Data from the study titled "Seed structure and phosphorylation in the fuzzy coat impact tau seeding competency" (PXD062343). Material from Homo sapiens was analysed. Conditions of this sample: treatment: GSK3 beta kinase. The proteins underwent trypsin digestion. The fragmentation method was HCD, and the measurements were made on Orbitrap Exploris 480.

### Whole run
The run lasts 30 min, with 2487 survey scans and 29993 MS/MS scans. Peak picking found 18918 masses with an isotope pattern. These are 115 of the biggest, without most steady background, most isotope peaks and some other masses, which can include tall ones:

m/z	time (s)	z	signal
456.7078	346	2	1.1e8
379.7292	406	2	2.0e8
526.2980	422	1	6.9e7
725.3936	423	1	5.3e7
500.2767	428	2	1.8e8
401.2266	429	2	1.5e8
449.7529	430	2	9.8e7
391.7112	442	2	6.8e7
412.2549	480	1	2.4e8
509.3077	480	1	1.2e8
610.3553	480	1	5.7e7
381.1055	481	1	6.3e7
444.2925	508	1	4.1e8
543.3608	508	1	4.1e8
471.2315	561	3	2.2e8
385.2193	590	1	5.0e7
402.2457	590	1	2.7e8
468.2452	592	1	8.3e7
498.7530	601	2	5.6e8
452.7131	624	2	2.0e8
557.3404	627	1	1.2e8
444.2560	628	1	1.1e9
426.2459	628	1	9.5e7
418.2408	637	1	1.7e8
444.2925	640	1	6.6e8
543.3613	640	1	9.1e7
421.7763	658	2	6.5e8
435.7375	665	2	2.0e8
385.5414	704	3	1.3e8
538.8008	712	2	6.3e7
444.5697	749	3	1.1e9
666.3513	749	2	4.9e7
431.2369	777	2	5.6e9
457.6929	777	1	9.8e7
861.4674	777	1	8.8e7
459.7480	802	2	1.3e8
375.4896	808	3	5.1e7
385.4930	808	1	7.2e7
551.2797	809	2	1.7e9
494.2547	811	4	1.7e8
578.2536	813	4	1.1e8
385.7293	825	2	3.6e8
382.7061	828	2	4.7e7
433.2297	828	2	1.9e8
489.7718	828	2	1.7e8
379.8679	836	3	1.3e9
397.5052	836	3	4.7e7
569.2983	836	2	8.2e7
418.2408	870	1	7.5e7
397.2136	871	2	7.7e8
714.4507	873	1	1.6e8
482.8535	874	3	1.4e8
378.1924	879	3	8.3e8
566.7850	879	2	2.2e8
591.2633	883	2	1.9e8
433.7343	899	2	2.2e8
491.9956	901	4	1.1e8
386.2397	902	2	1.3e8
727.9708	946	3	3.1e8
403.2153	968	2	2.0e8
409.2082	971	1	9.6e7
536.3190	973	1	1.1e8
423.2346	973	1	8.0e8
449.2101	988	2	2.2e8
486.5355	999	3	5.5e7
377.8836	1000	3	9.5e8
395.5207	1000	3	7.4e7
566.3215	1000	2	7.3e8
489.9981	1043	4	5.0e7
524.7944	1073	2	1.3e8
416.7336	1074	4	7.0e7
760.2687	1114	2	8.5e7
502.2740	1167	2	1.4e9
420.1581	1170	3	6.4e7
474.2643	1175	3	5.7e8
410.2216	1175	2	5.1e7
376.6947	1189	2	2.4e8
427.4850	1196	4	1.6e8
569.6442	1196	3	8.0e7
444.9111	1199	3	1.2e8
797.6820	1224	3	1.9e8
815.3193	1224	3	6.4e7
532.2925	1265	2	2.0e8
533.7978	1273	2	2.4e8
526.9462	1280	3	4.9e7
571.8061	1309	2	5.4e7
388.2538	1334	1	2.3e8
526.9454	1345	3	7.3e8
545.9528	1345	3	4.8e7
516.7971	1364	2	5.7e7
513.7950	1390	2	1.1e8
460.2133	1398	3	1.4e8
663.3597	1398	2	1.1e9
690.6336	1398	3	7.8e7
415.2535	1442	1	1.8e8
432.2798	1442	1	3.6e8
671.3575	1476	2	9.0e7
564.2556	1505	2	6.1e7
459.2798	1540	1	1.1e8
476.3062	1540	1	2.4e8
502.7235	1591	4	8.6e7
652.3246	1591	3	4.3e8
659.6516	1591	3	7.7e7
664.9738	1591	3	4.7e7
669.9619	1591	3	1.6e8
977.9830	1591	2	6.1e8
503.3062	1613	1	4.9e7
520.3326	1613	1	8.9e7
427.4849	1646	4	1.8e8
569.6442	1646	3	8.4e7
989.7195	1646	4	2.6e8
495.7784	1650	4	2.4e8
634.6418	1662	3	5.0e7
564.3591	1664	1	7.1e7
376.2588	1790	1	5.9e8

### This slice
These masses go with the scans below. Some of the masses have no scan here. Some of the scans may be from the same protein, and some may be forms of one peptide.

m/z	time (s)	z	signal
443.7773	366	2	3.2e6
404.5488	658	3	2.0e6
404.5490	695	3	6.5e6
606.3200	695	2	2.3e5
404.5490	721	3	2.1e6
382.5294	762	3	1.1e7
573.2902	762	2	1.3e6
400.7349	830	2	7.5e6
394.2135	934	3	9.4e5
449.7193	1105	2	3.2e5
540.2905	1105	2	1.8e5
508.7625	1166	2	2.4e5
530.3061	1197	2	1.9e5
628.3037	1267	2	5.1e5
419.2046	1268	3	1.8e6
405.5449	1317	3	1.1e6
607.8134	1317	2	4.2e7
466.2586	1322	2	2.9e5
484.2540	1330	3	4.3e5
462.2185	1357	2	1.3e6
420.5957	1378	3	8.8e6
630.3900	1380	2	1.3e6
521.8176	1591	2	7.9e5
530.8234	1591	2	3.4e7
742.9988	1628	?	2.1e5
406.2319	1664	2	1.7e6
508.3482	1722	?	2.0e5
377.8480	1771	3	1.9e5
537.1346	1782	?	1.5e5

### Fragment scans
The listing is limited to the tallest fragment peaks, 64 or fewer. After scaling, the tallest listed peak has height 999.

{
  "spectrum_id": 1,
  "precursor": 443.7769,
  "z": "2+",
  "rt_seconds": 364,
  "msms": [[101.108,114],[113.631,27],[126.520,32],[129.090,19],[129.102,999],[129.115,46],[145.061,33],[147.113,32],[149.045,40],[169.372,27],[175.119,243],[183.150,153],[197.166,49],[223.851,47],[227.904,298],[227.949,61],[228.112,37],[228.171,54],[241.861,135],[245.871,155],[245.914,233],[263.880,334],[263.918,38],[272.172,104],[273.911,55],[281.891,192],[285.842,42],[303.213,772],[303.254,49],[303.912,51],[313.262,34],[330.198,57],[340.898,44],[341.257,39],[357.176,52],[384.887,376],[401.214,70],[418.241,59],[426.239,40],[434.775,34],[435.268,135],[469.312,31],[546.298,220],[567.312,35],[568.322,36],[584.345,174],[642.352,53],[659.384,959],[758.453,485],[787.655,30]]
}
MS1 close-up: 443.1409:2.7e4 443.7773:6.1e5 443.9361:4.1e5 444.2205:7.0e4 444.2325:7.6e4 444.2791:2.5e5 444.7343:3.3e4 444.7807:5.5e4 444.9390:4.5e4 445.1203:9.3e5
Labelled peaks: 101.11 = a1; 129.12 = immonium R; 175.12 = y1; 228.17 = b2; 303.21 = y2; 313.26 = a3; 330.20 = y5++; 341.26 = b3; 357.18 = int(LQD); 401.21 = y3-NH3; 418.24 = y3; 434.78 = precursor-H2O++; 435.27 = precursor-NH3++; 469.31 = b4; 546.30 = y4; 567.31 = b5-NH3; 584.35 = b5; 642.35 = y5-NH3; 659.38 = y5; 758.45 = y6
Rank 1: KVLQDKR [very high, 99%]

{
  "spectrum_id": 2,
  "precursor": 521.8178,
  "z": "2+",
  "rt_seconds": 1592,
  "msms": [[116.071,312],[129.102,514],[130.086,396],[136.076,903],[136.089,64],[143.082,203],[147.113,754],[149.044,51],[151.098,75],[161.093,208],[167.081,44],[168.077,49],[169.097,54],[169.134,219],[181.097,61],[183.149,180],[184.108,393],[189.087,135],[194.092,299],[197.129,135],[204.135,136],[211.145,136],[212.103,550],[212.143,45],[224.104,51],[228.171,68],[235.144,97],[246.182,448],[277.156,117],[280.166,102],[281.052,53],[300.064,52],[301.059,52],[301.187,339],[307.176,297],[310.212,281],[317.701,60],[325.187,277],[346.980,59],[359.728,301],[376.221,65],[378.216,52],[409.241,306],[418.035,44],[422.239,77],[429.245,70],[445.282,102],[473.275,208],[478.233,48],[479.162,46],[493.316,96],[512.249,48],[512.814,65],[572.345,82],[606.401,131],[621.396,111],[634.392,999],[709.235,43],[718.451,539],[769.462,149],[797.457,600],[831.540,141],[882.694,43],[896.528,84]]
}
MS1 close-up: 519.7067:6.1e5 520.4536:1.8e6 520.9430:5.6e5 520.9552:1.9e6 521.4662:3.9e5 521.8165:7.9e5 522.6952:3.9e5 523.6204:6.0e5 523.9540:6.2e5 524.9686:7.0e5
Labelled peaks: 129.10 = y1-H2O; 130.09 = y1-NH3; 136.08 = immonium Y; 147.11 = y1; 169.13 = int(T(-h2o)L-CO); 183.15 = int(LP-CO); 184.11 = a2; 194.09 = b2-H2O; 197.13 = int(T(-h2o)L); 211.15 = int(LP); 212.10 = b2; 228.17 = y2-H2O; 246.18 = y2; 277.16 = int(IY); 307.18 = b3-H2O; 310.21 = int(LPV); 325.19 = b3; 359.73 = y6++; 376.22 = int(VIY); 409.24 = y3; 422.24 = b4; 473.28 = int(PVIY); 512.81 = precursor-H2O++; 572.35 = int(PVIYV); 606.40 = a6; 621.40 = y5; 634.39 = b6; 718.45 = y6; 769.46 = a7; 797.46 = b7; 831.54 = y7; 896.53 = b8
Rank 1: QT(-h2o)LPVIYVK [high, 85%] or other [very low, 15%]

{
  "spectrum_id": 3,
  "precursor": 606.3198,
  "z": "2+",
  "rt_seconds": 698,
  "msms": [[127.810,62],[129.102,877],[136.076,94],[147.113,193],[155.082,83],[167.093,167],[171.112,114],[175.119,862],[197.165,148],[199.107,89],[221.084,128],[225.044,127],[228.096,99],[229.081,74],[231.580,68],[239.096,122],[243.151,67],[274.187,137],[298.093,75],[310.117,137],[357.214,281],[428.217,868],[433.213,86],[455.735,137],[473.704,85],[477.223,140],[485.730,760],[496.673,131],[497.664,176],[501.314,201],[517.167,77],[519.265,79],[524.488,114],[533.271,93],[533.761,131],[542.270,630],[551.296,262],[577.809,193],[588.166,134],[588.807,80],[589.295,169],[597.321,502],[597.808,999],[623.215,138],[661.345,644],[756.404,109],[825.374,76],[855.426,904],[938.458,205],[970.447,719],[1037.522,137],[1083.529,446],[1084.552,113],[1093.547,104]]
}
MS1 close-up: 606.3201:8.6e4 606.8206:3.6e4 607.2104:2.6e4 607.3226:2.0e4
Labelled peaks: 175.12 = y1; 274.19 = y2; 310.12 = int(DH(cam)); 357.21 = b3; 428.22 = y6++; 477.22 = y7-NH3++; 485.73 = y7++; 501.31 = y4; 519.27 = b8++; 533.27 = y8-H2O++; 533.76 = y8-NH3++; 542.27 = y8++; 551.30 = b4; 597.32 = precursor-H2O++; 597.81 = precursor-NH3++; 661.35 = y5; 825.37 = b6; 855.43 = y6; 938.46 = b7; 970.45 = y7; 1037.52 = b8; 1083.53 = y8
Rank 1: KLDH(cam)C(cam)NIVR [high, 90%]

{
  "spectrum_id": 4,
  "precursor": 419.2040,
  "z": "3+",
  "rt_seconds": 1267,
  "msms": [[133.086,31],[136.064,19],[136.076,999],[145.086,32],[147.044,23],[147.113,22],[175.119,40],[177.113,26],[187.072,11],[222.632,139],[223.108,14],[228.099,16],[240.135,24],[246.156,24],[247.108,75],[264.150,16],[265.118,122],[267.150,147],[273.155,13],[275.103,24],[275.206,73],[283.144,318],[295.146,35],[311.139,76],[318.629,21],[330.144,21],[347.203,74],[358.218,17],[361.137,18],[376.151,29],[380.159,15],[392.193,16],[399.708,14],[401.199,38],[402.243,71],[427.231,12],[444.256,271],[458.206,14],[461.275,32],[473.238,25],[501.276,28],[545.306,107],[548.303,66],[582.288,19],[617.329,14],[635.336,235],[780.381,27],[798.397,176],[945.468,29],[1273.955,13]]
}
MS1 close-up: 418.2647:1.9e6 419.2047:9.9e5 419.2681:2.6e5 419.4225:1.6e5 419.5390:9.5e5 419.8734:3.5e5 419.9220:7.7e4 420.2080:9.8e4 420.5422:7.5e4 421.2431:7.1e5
Labelled peaks: 136.08 = immonium Y; 147.11 = y1; 187.07 = int(GE); 267.15 = int(FF-CO); 275.21 = y2; 283.14 = a2; 295.15 = int(FF); 311.14 = b2; 361.14 = int(SSGE); 399.71 = y7++; 458.21 = b3; 461.28 = y4; 473.24 = y8++; 548.30 = y5; 617.33 = y6-H2O; 635.34 = y6; 780.38 = y7-H2O; 798.40 = y7; 945.47 = y8
Rank 1: YFFYSSGEKK [very high, 99%]

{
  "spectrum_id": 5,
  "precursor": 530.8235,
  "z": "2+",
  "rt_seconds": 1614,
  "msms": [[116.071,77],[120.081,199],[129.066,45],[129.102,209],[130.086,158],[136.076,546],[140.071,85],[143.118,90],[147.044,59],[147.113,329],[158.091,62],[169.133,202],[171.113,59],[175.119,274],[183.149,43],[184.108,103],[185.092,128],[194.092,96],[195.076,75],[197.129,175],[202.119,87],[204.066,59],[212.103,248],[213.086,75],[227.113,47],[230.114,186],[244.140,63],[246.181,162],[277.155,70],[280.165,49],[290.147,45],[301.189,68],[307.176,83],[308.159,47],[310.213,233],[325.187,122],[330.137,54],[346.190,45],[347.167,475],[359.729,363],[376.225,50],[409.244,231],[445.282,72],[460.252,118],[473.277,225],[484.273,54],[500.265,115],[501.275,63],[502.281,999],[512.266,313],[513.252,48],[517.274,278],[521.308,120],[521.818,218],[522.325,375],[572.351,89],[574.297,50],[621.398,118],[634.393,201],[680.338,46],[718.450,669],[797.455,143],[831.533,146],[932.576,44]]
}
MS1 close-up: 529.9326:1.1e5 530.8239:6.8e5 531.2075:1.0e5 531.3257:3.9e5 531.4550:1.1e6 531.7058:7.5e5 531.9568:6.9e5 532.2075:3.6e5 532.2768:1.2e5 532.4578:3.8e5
Compared with scan 2, the neutral mass is about 18.01 Da heavier. Recurring here: that scan's y1, y2, y3, y5, y6, y6++ and y7. Shifted by that mass: that scan's b2 to 230.11.
Labelled peaks: 129.10 = y1-H2O; 130.09 = y1-NH3; 136.08 = immonium Y; 147.11 = y1; 169.13 = int(PV-CO); 197.13 = int(PV); 202.12 = a2; 212.10 = b2-H2O; 213.09 = b2-NH3; 230.11 = b2; 246.18 = y2; 277.16 = int(IY); 310.21 = int(LPV); 325.19 = b3-H2O; 359.73 = y6++; 376.23 = int(VIY); 409.24 = y3; 473.28 = int(PVIY); 521.31 = b5-H2O; 521.82 = precursor-H2O++; 522.33 = y4; 621.40 = y5; 634.39 = b6-H2O; 718.45 = y6; 797.46 = b7-H2O; 831.53 = y7; 932.58 = y8
Rank 1: QTLPVIYVK [very high, 99%]

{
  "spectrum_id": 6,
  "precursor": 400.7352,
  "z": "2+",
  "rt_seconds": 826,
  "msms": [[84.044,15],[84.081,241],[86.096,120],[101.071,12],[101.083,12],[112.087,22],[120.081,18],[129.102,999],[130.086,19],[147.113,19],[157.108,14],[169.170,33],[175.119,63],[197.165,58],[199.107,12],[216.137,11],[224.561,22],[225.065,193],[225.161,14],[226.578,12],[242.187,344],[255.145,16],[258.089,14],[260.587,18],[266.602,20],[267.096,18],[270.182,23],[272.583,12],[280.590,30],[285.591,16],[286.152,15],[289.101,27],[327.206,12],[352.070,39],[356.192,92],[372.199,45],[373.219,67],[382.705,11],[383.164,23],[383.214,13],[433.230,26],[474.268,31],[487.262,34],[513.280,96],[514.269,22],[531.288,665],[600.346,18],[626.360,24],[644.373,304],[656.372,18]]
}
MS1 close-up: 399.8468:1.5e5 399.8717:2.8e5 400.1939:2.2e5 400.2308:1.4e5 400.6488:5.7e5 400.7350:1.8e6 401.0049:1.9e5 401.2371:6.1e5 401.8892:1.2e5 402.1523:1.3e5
Labelled peaks: 86.10 = immonium L/I; 112.09 = immonium R-NH3; 129.10 = a1; 157.11 = y1-H2O; 175.12 = y1; 199.11 = int(TP); 242.19 = a2; 270.18 = b2; 327.21 = b3; 356.19 = y3-NH3; 373.22 = y3; 474.27 = y4; 513.28 = y5-H2O; 514.27 = y5-NH3; 531.29 = y5; 626.36 = b6; 644.37 = y6
Rank 1: (cam)-VLGTPTR [high, 85%] or other [very low, 15%]

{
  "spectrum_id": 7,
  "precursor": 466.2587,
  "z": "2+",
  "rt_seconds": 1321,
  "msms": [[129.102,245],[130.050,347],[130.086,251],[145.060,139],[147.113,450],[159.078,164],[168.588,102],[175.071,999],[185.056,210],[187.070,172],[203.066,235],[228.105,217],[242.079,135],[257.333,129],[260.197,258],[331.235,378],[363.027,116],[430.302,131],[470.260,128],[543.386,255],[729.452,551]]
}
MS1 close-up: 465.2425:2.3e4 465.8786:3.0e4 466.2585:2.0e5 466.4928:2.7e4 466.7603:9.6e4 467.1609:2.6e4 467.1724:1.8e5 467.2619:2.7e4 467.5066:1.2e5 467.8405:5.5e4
Labelled peaks: 129.10 = y1-H2O; 130.09 = y1-NH3; 145.06 = int(SG); 147.11 = y1; 159.08 = int(GE-CO); 175.07 = a2; 185.06 = b2-H2O; 187.07 = int(GE); 203.07 = b2; 242.08 = b3-H2O; 260.20 = y2; 331.24 = y3; 430.30 = y4; 543.39 = y5; 729.45 = y7
Rank 1: DSGELVAIK [very high, 99%]

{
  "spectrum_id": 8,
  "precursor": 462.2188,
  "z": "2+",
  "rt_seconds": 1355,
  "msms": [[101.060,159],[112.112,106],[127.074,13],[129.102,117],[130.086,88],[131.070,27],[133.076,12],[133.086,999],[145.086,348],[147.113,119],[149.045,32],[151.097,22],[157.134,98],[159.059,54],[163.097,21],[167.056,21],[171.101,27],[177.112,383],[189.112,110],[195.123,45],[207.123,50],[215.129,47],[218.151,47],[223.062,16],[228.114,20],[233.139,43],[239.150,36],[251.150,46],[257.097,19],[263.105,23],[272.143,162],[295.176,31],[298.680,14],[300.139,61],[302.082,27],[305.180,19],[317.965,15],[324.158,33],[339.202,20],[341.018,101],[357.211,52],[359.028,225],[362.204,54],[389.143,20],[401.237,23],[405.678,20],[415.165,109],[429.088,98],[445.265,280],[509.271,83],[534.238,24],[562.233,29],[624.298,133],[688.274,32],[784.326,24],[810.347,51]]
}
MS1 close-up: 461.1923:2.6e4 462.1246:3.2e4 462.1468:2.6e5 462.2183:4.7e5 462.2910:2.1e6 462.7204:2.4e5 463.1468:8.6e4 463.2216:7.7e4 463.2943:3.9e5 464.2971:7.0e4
Labelled peaks: 112.11 = a1; 129.10 = y1-H2O; 130.09 = y1-NH3; 147.11 = y1; 218.15 = y2; 272.14 = a2; 300.14 = b2; 305.18 = y3; 362.20 = y4; 415.17 = b3; 509.27 = y5; 534.24 = a4; 562.23 = b4; 624.30 = y6; 688.27 = b6-H2O; 784.33 = y7
Rank 1: (+26)-LC(cam)DFGSAK [high, 90%]

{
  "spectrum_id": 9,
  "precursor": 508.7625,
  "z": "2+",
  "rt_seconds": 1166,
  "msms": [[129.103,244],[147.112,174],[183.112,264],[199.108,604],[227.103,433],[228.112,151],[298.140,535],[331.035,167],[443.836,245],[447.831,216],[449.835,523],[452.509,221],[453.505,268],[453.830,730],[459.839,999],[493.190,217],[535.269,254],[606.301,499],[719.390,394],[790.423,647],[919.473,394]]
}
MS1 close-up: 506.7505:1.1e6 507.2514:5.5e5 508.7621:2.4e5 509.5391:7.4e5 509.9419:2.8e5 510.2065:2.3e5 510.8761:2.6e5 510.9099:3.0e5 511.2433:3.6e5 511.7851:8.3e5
Labelled peaks: 199.11 = a2; 227.10 = b2; 298.14 = b3; 535.27 = y4; 606.30 = y5; 719.39 = y6; 790.42 = y7; 919.47 = y8
Rank 1: PEAIALC(cam)SR [very high, 99%]

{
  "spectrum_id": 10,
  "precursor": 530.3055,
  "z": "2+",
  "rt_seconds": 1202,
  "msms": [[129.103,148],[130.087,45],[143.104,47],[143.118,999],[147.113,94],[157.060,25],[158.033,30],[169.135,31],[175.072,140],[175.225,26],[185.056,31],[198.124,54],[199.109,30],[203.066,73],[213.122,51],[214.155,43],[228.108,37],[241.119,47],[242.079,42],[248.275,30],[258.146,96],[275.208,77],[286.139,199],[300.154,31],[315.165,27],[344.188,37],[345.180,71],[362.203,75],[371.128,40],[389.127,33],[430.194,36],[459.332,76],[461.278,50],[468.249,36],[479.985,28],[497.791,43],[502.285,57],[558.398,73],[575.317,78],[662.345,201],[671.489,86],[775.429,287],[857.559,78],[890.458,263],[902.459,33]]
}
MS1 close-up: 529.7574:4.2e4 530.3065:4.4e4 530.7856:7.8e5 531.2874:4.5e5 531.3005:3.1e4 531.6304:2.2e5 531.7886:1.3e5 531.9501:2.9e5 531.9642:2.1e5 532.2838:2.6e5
Relative to scan 7, this peptide measures about 128.09 Da heavier. Shared peaks include that scan's b2 and y1. Moved by the same mass: scan 7's y3 to 459.33 (y4 here), y4 to 558.40 (y5 here), y5 to 671.49 (y6 here), y7 to 857.56 (y8 here).
Labelled peaks: 129.10 = y1-H2O; 130.09 = y1-NH3; 147.11 = y1; 175.07 = a2; 185.06 = b2-H2O; 203.07 = b2; 242.08 = b3-H2O; 275.21 = y2; 300.15 = int(GEL); 389.13 = b4; 459.33 = y4; 558.40 = y5; 671.49 = y6; 857.56 = y8
Rank 1: DSGELVAIKK [very high, 99%]

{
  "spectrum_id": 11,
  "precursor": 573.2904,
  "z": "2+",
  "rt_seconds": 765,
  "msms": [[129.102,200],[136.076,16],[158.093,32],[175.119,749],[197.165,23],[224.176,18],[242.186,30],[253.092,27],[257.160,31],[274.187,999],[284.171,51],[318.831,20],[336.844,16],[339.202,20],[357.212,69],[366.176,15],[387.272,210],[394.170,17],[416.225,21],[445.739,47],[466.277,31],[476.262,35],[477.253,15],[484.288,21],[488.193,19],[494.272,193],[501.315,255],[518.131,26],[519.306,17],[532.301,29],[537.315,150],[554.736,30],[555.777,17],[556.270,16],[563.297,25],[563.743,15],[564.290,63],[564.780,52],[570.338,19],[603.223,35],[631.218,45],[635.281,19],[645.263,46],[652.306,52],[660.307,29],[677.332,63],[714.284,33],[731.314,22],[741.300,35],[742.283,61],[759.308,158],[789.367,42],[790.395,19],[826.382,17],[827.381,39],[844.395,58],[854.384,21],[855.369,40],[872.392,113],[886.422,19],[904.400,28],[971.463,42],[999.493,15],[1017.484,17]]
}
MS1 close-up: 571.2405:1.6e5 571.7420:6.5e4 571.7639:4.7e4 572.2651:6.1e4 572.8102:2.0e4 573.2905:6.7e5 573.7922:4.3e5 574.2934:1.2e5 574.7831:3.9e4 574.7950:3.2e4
Relative to scan 3, this peptide measures about 66.06 Da lighter. Shared peaks include that scan's b3, y1, y2 and y4. Shifted by that mass: scan 3's b6 to 759.31, b7 to 872.39, b8 to 971.46, y6 to 789.37, y7 to 904.40.
Labelled peaks: 158.09 = y1-NH3; 175.12 = y1; 224.18 = b2-H2O; 242.19 = b2; 253.09 = int(DH); 257.16 = y2-NH3; 274.19 = y2; 339.20 = b3-H2O; 357.21 = b3; 366.18 = int(LDH); 387.27 = y3; 466.28 = a4; 476.26 = b4-H2O; 484.29 = y4-NH3; 494.27 = b4; 501.32 = y4; 518.13 = int(DHC(triox)N); 564.29 = precursor-H2O++; 564.78 = precursor-NH3++; 635.28 = y5-NH3; 645.26 = b5; 652.31 = y5; 731.31 = a6; 741.30 = b6-H2O; 742.28 = b6-NH3; 759.31 = b6; 789.37 = y6; 844.40 = a7; 854.38 = b7-H2O; 855.37 = b7-NH3; 872.39 = b7; 904.40 = y7; 971.46 = b8; 1017.48 = y8
Rank 1: KLDHC(triox)NIVR [high, 90%]

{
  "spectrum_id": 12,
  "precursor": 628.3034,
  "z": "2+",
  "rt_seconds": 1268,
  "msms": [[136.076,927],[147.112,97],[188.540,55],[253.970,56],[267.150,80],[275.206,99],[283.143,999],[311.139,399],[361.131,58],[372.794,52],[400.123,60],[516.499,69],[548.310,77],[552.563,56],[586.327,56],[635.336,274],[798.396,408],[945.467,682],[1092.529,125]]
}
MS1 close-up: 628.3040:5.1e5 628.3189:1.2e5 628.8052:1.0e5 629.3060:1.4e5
The same neutral mass as scan 4, at another charge and at about the same time. The peaks in common include scan 4's b2, y1, y2, y5, y6, y7 and y8.
Labelled peaks: 136.08 = immonium Y; 147.11 = y1; 275.21 = y2; 283.14 = a2; 311.14 = b2; 548.31 = y5; 635.34 = y6; 798.40 = y7; 945.47 = y8; 1092.53 = y9
Rank 1: YFFYSSGEKK [very high, 99%]

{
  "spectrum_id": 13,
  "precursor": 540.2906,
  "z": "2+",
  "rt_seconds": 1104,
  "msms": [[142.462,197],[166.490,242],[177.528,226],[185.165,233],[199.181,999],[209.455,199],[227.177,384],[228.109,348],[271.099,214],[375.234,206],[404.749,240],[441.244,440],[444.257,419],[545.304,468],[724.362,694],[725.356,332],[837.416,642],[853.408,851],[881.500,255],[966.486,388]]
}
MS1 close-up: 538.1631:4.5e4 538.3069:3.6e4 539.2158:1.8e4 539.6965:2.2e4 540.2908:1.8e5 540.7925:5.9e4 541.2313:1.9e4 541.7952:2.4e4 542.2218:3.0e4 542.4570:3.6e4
Labelled peaks: -
Rank 1: no reliable match

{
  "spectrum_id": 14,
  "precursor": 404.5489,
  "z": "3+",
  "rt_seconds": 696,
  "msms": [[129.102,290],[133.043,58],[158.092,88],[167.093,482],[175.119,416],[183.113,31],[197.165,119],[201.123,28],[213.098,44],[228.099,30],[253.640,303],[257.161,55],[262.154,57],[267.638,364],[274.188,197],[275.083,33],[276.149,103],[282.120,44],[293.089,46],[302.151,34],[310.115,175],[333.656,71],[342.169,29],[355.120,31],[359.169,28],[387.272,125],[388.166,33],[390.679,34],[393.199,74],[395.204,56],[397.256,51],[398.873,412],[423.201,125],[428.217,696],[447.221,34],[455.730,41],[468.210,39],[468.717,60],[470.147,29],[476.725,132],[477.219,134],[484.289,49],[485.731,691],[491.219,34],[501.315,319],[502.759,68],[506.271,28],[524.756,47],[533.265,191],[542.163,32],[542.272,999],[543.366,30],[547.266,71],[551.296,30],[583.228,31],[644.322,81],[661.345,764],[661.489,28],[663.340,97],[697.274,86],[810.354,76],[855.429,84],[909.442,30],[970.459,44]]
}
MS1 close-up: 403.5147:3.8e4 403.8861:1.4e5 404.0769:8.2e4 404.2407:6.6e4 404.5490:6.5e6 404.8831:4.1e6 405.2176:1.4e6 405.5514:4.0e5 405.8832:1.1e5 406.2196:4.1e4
Same neutral mass as scan 3, in a different charge state and at about the same time. Shared peaks include that scan's y2, y4, y5, y6, y6++, y7, y7++ and y8++.
Labelled peaks: 133.04 = immonium C(cam); 158.09 = y1-NH3; 175.12 = y1; 257.16 = y2-NH3; 267.64 = b4-NH3++; 274.19 = y2; 275.08 = int(C(cam)N); 276.15 = b4++; 282.12 = int(DH(cam)-CO); 310.12 = int(DH(cam)); 355.12 = int(H(cam)C(cam)); 387.27 = y3; 388.17 = int(C(cam)NI); 398.87 = precursor-NH3+++; 423.20 = int(LDH(cam)); 428.22 = y6++; 470.15 = int(DH(cam)C(cam)); 476.73 = y7-H2O++; 477.22 = y7-NH3++; 484.29 = y4-NH3; 485.73 = y7++; 501.32 = y4; 533.27 = y8-H2O++; 542.27 = y8++; 551.30 = b4; 583.23 = int(LDH(cam)C(cam)); 644.32 = y5-NH3; 661.35 = y5; 855.43 = y6; 970.46 = y7
Rank 1: KLDH(cam)C(cam)NIVR [high, 90%]

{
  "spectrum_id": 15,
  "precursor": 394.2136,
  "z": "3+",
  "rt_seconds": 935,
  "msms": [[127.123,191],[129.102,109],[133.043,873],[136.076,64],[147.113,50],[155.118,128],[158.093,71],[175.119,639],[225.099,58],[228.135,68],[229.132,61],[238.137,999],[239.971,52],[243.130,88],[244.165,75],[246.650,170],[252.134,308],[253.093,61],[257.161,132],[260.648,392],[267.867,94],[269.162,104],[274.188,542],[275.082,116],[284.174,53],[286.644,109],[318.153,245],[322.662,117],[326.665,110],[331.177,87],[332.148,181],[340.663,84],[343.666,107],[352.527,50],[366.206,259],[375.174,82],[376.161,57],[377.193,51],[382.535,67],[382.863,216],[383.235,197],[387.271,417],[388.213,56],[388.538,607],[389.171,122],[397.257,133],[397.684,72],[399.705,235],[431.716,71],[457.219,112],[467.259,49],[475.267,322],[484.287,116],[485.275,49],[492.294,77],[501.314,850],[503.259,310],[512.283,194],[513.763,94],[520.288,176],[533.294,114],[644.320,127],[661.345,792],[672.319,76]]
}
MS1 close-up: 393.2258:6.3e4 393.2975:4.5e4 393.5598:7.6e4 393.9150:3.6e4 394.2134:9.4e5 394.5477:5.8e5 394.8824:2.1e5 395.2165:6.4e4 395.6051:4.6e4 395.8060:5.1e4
Compared with scan 14, this peptide measures about 31.01 Da lighter. Recurring here: that scan's y1, y2, y3, y4 and y5. Shifted by that mass, divided by the ion's charge: scan 14's b4 to 520.29, b4++ to 260.65.
Labelled peaks: 127.12 = a1; 133.04 = immonium C(cam); 155.12 = b1; 158.09 = y1-NH3; 175.12 = y1; 225.10 = int(DH-CO); 228.14 = int(NI); 252.13 = b4-NH3++; 253.09 = int(DH); 257.16 = y2-NH3; 260.65 = b4++; 274.19 = y2; 275.08 = int(C(cam)N); 322.66 = y5-NH3++; 331.18 = y5++; 332.15 = b5-NH3++; 340.66 = b5++; 366.21 = b3-NH3; 387.27 = y3; 388.21 = precursor-H2O+++; 388.54 = precursor-NH3+++; 389.17 = b6-NH3++; 397.68 = b6++; 399.71 = y6++; 457.22 = y7++; 484.29 = y4-NH3; 492.29 = a4; 501.31 = y4; 503.26 = b4-NH3; 513.76 = y8++; 520.29 = b4; 644.32 = y5-NH3; 661.35 = y5
Rank 1: (+26)-KLDHC(cam)NIVR [high, 90%]

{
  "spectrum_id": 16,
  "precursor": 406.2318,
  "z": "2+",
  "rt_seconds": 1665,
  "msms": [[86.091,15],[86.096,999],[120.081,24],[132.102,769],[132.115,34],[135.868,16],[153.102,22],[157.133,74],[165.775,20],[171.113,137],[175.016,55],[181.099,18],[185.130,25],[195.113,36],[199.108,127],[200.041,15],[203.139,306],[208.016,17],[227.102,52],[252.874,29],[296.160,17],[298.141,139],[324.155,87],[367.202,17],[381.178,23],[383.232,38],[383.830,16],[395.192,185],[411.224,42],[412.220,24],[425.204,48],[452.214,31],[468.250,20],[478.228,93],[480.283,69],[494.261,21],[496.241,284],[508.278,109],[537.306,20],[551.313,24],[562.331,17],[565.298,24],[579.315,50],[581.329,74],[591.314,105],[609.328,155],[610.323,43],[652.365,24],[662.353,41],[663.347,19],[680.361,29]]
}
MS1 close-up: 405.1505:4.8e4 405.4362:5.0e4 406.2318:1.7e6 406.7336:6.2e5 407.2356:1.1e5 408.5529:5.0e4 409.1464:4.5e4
Labelled peaks: 86.10 = immonium L/I; 132.10 = y1; 171.11 = a2; 181.10 = b2-H2O; 185.13 = y2-H2O; 195.11 = int(PP); 199.11 = b2; 203.14 = y2; 227.10 = int(PE); 296.16 = b3; 298.14 = int(PEA); 324.16 = int(PPE); 395.19 = int(PPEA); 411.22 = int(PEAI); 425.20 = b4; 478.23 = b5-H2O; 496.24 = b5; 508.28 = int(PPEAI); 579.32 = int(PPEAIA); 581.33 = a6; 591.31 = b6-H2O; 609.33 = b6; 652.37 = a7; 662.35 = b7-H2O; 680.36 = b7
Rank 1: TPPEAIAL [very high, 99%]

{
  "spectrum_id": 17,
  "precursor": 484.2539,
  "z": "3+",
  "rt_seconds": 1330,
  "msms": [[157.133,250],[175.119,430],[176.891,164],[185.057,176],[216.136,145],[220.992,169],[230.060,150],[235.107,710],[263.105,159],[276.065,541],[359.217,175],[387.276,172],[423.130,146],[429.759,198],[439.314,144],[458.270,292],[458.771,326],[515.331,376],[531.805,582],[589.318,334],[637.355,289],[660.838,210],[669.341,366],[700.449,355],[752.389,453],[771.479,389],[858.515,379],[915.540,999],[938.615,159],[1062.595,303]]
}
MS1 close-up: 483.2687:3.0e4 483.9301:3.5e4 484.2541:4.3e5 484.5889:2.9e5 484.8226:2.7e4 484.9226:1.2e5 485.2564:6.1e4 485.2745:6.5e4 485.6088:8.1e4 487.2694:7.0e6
Labelled peaks: 175.12 = y1; 276.07 = int(C(cam)D); 387.28 = y3; 423.13 = int(C(cam)DF); 429.76 = y7++; 458.27 = y8++; 458.77 = y8++ 13C; 515.33 = y4; 531.81 = y9++; 589.32 = y10++; 669.34 = y11++; 700.45 = y5; 771.48 = y6; 858.52 = y7; 915.54 = y8; 1062.60 = y9
Rank 1: LC(cam)DFGSAK(cam)QLVR [high, 90%]

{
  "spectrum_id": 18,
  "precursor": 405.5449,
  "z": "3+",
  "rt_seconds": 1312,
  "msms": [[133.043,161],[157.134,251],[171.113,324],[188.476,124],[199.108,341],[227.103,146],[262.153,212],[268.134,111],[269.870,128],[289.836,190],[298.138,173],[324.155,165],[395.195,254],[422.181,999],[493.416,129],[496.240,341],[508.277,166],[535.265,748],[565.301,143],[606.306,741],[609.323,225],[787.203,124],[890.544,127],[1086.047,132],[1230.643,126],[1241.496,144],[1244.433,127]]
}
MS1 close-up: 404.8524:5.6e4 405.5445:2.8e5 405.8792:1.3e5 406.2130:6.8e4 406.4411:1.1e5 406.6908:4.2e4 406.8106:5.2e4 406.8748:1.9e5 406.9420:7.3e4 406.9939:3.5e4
Compared with scan 9, the neutral mass is about 198.10 Da heavier. Recurring here: that scan's y4 and y5. Shifted by that mass: that scan's b3 to 496.24 (b5 here).
Labelled peaks: 133.04 = immonium C(cam); 171.11 = a2; 199.11 = b2; 227.10 = int(PE); 262.15 = y2; 268.13 = y4++; 298.14 = int(PEA); 324.16 = int(PPE); 395.20 = int(PPEA); 422.18 = y3; 496.24 = b5; 508.28 = int(PPEAI); 535.27 = y4; 606.31 = y5; 609.32 = b6
Rank 1: TPPEAIALC(cam)SR [very high, 99%]

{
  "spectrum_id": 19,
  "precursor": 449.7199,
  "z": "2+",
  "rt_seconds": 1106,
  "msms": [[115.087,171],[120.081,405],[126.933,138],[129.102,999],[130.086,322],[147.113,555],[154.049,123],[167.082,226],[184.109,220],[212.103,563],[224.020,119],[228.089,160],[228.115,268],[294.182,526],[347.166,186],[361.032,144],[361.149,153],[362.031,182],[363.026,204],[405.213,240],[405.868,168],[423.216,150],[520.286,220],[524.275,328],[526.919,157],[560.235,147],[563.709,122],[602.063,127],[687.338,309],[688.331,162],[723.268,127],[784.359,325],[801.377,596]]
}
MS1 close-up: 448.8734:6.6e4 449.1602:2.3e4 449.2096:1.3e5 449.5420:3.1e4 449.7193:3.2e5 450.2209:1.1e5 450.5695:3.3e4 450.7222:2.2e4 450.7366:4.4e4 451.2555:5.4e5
Labelled peaks: 120.08 = immonium F; 129.10 = y1-H2O; 130.09 = y1-NH3; 147.11 = y1; 184.11 = a2; 212.10 = b2; 294.18 = y2; 347.17 = a3; 405.21 = y3-H2O; 524.28 = y4; 687.34 = y5; 784.36 = y6-NH3; 801.38 = y6
Rank 1: PNYTEFK [very high, 99%]

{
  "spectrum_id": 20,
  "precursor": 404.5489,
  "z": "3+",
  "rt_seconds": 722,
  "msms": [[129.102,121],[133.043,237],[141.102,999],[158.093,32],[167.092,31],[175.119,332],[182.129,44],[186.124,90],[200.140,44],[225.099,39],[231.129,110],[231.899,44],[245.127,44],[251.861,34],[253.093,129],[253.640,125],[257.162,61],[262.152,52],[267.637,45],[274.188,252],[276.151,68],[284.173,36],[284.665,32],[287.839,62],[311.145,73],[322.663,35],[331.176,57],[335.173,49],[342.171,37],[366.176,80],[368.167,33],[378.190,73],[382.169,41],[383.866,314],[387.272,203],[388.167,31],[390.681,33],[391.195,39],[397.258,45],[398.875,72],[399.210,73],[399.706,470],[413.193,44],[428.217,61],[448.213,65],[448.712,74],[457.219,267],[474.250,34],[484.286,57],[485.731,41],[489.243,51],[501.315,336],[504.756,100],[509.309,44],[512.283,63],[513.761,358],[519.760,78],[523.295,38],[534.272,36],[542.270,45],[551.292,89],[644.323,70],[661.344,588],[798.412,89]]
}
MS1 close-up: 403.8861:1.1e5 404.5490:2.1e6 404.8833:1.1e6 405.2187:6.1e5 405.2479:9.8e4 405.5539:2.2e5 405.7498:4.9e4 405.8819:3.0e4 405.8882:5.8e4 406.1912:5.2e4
Labelled peaks: 133.04 = immonium C(cam); 141.10 = b2-H2O++; 158.09 = y1-NH3; 175.12 = y1; 225.10 = int(DH-CO); 253.09 = int(DH); 257.16 = y2-NH3; 267.64 = b4-NH3++; 274.19 = y2; 276.15 = b4++; 322.66 = y5-NH3++; 331.18 = y5++; 366.18 = int(LDH); 387.27 = y3; 388.17 = int(C(cam)NI); 391.20 = y6-NH3++; 398.88 = precursor-NH3+++; 399.21 = precursor-NH3+++ 13C; 399.71 = y6++; 448.21 = y7-H2O++; 448.71 = y7-H2O++ 13C; 457.22 = y7++; 484.29 = y4-NH3; 501.32 = y4; 504.76 = y8-H2O++; 513.76 = y8++; 534.27 = b4-NH3; 551.29 = b4; 644.32 = y5-NH3; 661.34 = y5; 798.41 = y6
Rank 1: K(cam)LDHC(cam)NIVR [very low, 35%] or (cam)-KLDHC(cam)NIVR [very low, 25%] or KLD(cam)HC(cam)NIVR [very low, 25%] or other [very low, 15%]

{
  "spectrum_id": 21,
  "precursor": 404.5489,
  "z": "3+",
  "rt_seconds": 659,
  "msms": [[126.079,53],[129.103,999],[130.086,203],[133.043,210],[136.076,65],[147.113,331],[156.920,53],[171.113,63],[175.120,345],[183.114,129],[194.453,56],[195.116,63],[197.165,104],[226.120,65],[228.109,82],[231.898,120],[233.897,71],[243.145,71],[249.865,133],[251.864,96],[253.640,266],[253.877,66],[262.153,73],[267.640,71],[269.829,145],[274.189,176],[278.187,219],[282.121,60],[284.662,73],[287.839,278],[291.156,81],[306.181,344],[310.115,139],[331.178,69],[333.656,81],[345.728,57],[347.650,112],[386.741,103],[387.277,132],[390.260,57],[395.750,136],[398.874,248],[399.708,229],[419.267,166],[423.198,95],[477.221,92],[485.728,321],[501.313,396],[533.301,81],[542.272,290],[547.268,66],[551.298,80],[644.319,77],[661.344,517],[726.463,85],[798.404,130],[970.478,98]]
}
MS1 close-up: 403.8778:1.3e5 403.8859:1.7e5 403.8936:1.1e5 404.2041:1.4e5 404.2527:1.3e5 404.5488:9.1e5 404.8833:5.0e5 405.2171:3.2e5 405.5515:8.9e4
The same precursor as scan 14. A modification may sit on another residue here, which would move the fragments between the two sites. Shared peaks include that scan's b4, y1, y2, y3, y4, y5, y7++ and y8++.
Labelled peaks: 133.04 = immonium C(cam); 175.12 = y1; 267.64 = b4-NH3++; 274.19 = y2; 331.18 = y5++; 347.65 = b5-NH3++; 387.28 = y3; 398.87 = precursor-NH3+++; 399.71 = y6++; 423.20 = int(LD(cam)H); 477.22 = y7-NH3++; 485.73 = y7++; 501.31 = y4; 542.27 = y8++; 551.30 = b4; 644.32 = y5-NH3; 661.34 = y5; 798.40 = y6
Rank 1: KLD(cam)HC(cam)NIVR [high, 90%]

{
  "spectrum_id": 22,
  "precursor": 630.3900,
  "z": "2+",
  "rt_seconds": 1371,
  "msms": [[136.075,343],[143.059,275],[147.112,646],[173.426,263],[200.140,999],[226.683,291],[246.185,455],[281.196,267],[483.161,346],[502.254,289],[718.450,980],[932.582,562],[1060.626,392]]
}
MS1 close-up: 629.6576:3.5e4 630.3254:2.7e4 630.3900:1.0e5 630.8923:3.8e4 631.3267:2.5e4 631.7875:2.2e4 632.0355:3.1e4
Relative to scan 5, this peptide measures about 199.13 Da heavier. The peaks in common include scan 5's y1, y2, y6 and y8.
Labelled peaks: 136.08 = immonium Y; 147.11 = y1; 200.14 = b2; 246.19 = y2; 718.45 = y6; 932.58 = y8
Rank 1: AKQTLPVIYVK [very high, 99%]

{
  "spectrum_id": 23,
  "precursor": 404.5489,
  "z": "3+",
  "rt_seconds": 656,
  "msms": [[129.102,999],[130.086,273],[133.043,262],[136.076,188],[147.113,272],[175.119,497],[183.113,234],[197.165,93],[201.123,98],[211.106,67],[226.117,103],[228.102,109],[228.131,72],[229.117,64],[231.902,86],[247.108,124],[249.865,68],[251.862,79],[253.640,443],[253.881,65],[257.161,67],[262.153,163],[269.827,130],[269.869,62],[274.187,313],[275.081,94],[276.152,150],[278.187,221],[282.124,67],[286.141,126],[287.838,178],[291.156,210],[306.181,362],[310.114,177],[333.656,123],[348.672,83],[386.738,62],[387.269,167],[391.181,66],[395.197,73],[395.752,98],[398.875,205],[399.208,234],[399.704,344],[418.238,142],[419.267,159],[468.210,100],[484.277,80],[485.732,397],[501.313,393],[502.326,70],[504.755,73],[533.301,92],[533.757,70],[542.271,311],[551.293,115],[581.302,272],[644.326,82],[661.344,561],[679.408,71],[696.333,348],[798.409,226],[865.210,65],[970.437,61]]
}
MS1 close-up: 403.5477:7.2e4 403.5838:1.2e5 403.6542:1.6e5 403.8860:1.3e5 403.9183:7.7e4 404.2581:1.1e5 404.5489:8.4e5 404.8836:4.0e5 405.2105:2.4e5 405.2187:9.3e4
Same precursor as scan 14. A modification may sit on another residue here, which would move the fragments between the two sites. Shared peaks include scan 14's b4++, y1, y2, y3, y4, y5, y7++ and y8++.
Labelled peaks: 133.04 = immonium C(cam); 175.12 = y1; 257.16 = y2-NH3; 274.19 = y2; 276.15 = b4++; 387.27 = y3; 398.88 = precursor-NH3+++; 399.21 = precursor-NH3+++ 13C; 399.70 = y6++; 485.73 = y7++; 501.31 = y4; 533.76 = y8-NH3++; 542.27 = y8++; 551.29 = b4; 661.34 = y5; 798.41 = y6
Rank 1: KLD(cam)HC(cam)NIVR [high, 90%]

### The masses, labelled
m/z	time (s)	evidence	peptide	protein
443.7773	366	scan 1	KVLQDKR	GSK3B (or a close relative)
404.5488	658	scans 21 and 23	KLD(cam)HC(cam)NIVR	GSK3B (or a close relative)
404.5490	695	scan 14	KLDH(cam)C(cam)NIVR	GSK3B (or a close relative)
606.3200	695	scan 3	KLDH(cam)C(cam)NIVR	GSK3B (or a close relative)
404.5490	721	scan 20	K(cam)LDHC(cam)NIVR (site uncertain)	GSK3B (or a close relative)
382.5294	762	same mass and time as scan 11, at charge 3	KLDHC(triox)NIVR	GSK3B (or a close relative)
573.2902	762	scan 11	KLDHC(triox)NIVR	GSK3B (or a close relative)
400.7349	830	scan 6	(cam)-VLGTPTR	GSK3B (or a close relative)
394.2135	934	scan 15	(+26)-KLDHC(cam)NIVR	GSK3B (or a close relative)
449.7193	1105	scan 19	PNYTEFK	GSK3B (or a close relative)
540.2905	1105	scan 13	unlabelled	-
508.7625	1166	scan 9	PEAIALC(cam)SR	GSK3B
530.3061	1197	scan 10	DSGELVAIKK	GSK3B
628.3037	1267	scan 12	YFFYSSGEKK	GSK3B (or a close relative)
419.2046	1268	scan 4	YFFYSSGEKK	GSK3B (or a close relative)
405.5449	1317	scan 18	TPPEAIALC(cam)SR	GSK3B
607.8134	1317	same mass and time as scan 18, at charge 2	TPPEAIALC(cam)SR	GSK3B
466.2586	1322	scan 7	DSGELVAIK	GSK3B
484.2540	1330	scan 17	LC(cam)DFGSAK(cam)QLVR	GSK3B (or a close relative)
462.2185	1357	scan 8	(+26)-LC(cam)DFGSAK	GSK3B (or a close relative)
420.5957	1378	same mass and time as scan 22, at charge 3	AKQTLPVIYVK	GSK3B
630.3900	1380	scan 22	AKQTLPVIYVK	GSK3B
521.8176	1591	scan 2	QT(-h2o)LPVIYVK	GSK3B
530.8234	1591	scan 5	QTLPVIYVK	GSK3B
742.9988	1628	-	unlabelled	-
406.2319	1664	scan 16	TPPEAIAL	GSK3B (or a close relative)
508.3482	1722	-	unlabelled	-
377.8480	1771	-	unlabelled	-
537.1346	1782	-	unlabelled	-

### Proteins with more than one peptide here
- Scans 1, 2, 3, 4, 5, 6, 7, 8, 9, 10, 11, 12, 14, 15, 16, 17, 18, 19, 20, 21, 22 and 23: 14 peptides of Glycogen synthase kinase-3 beta (GSK3B, P49841). These scans cover residues 77-92, 103-111, 114-123, 149-159, 198-209, 272-278, 286-292 and 309-319 of its 420 residues. 8 of the peptides could also come from a close relative.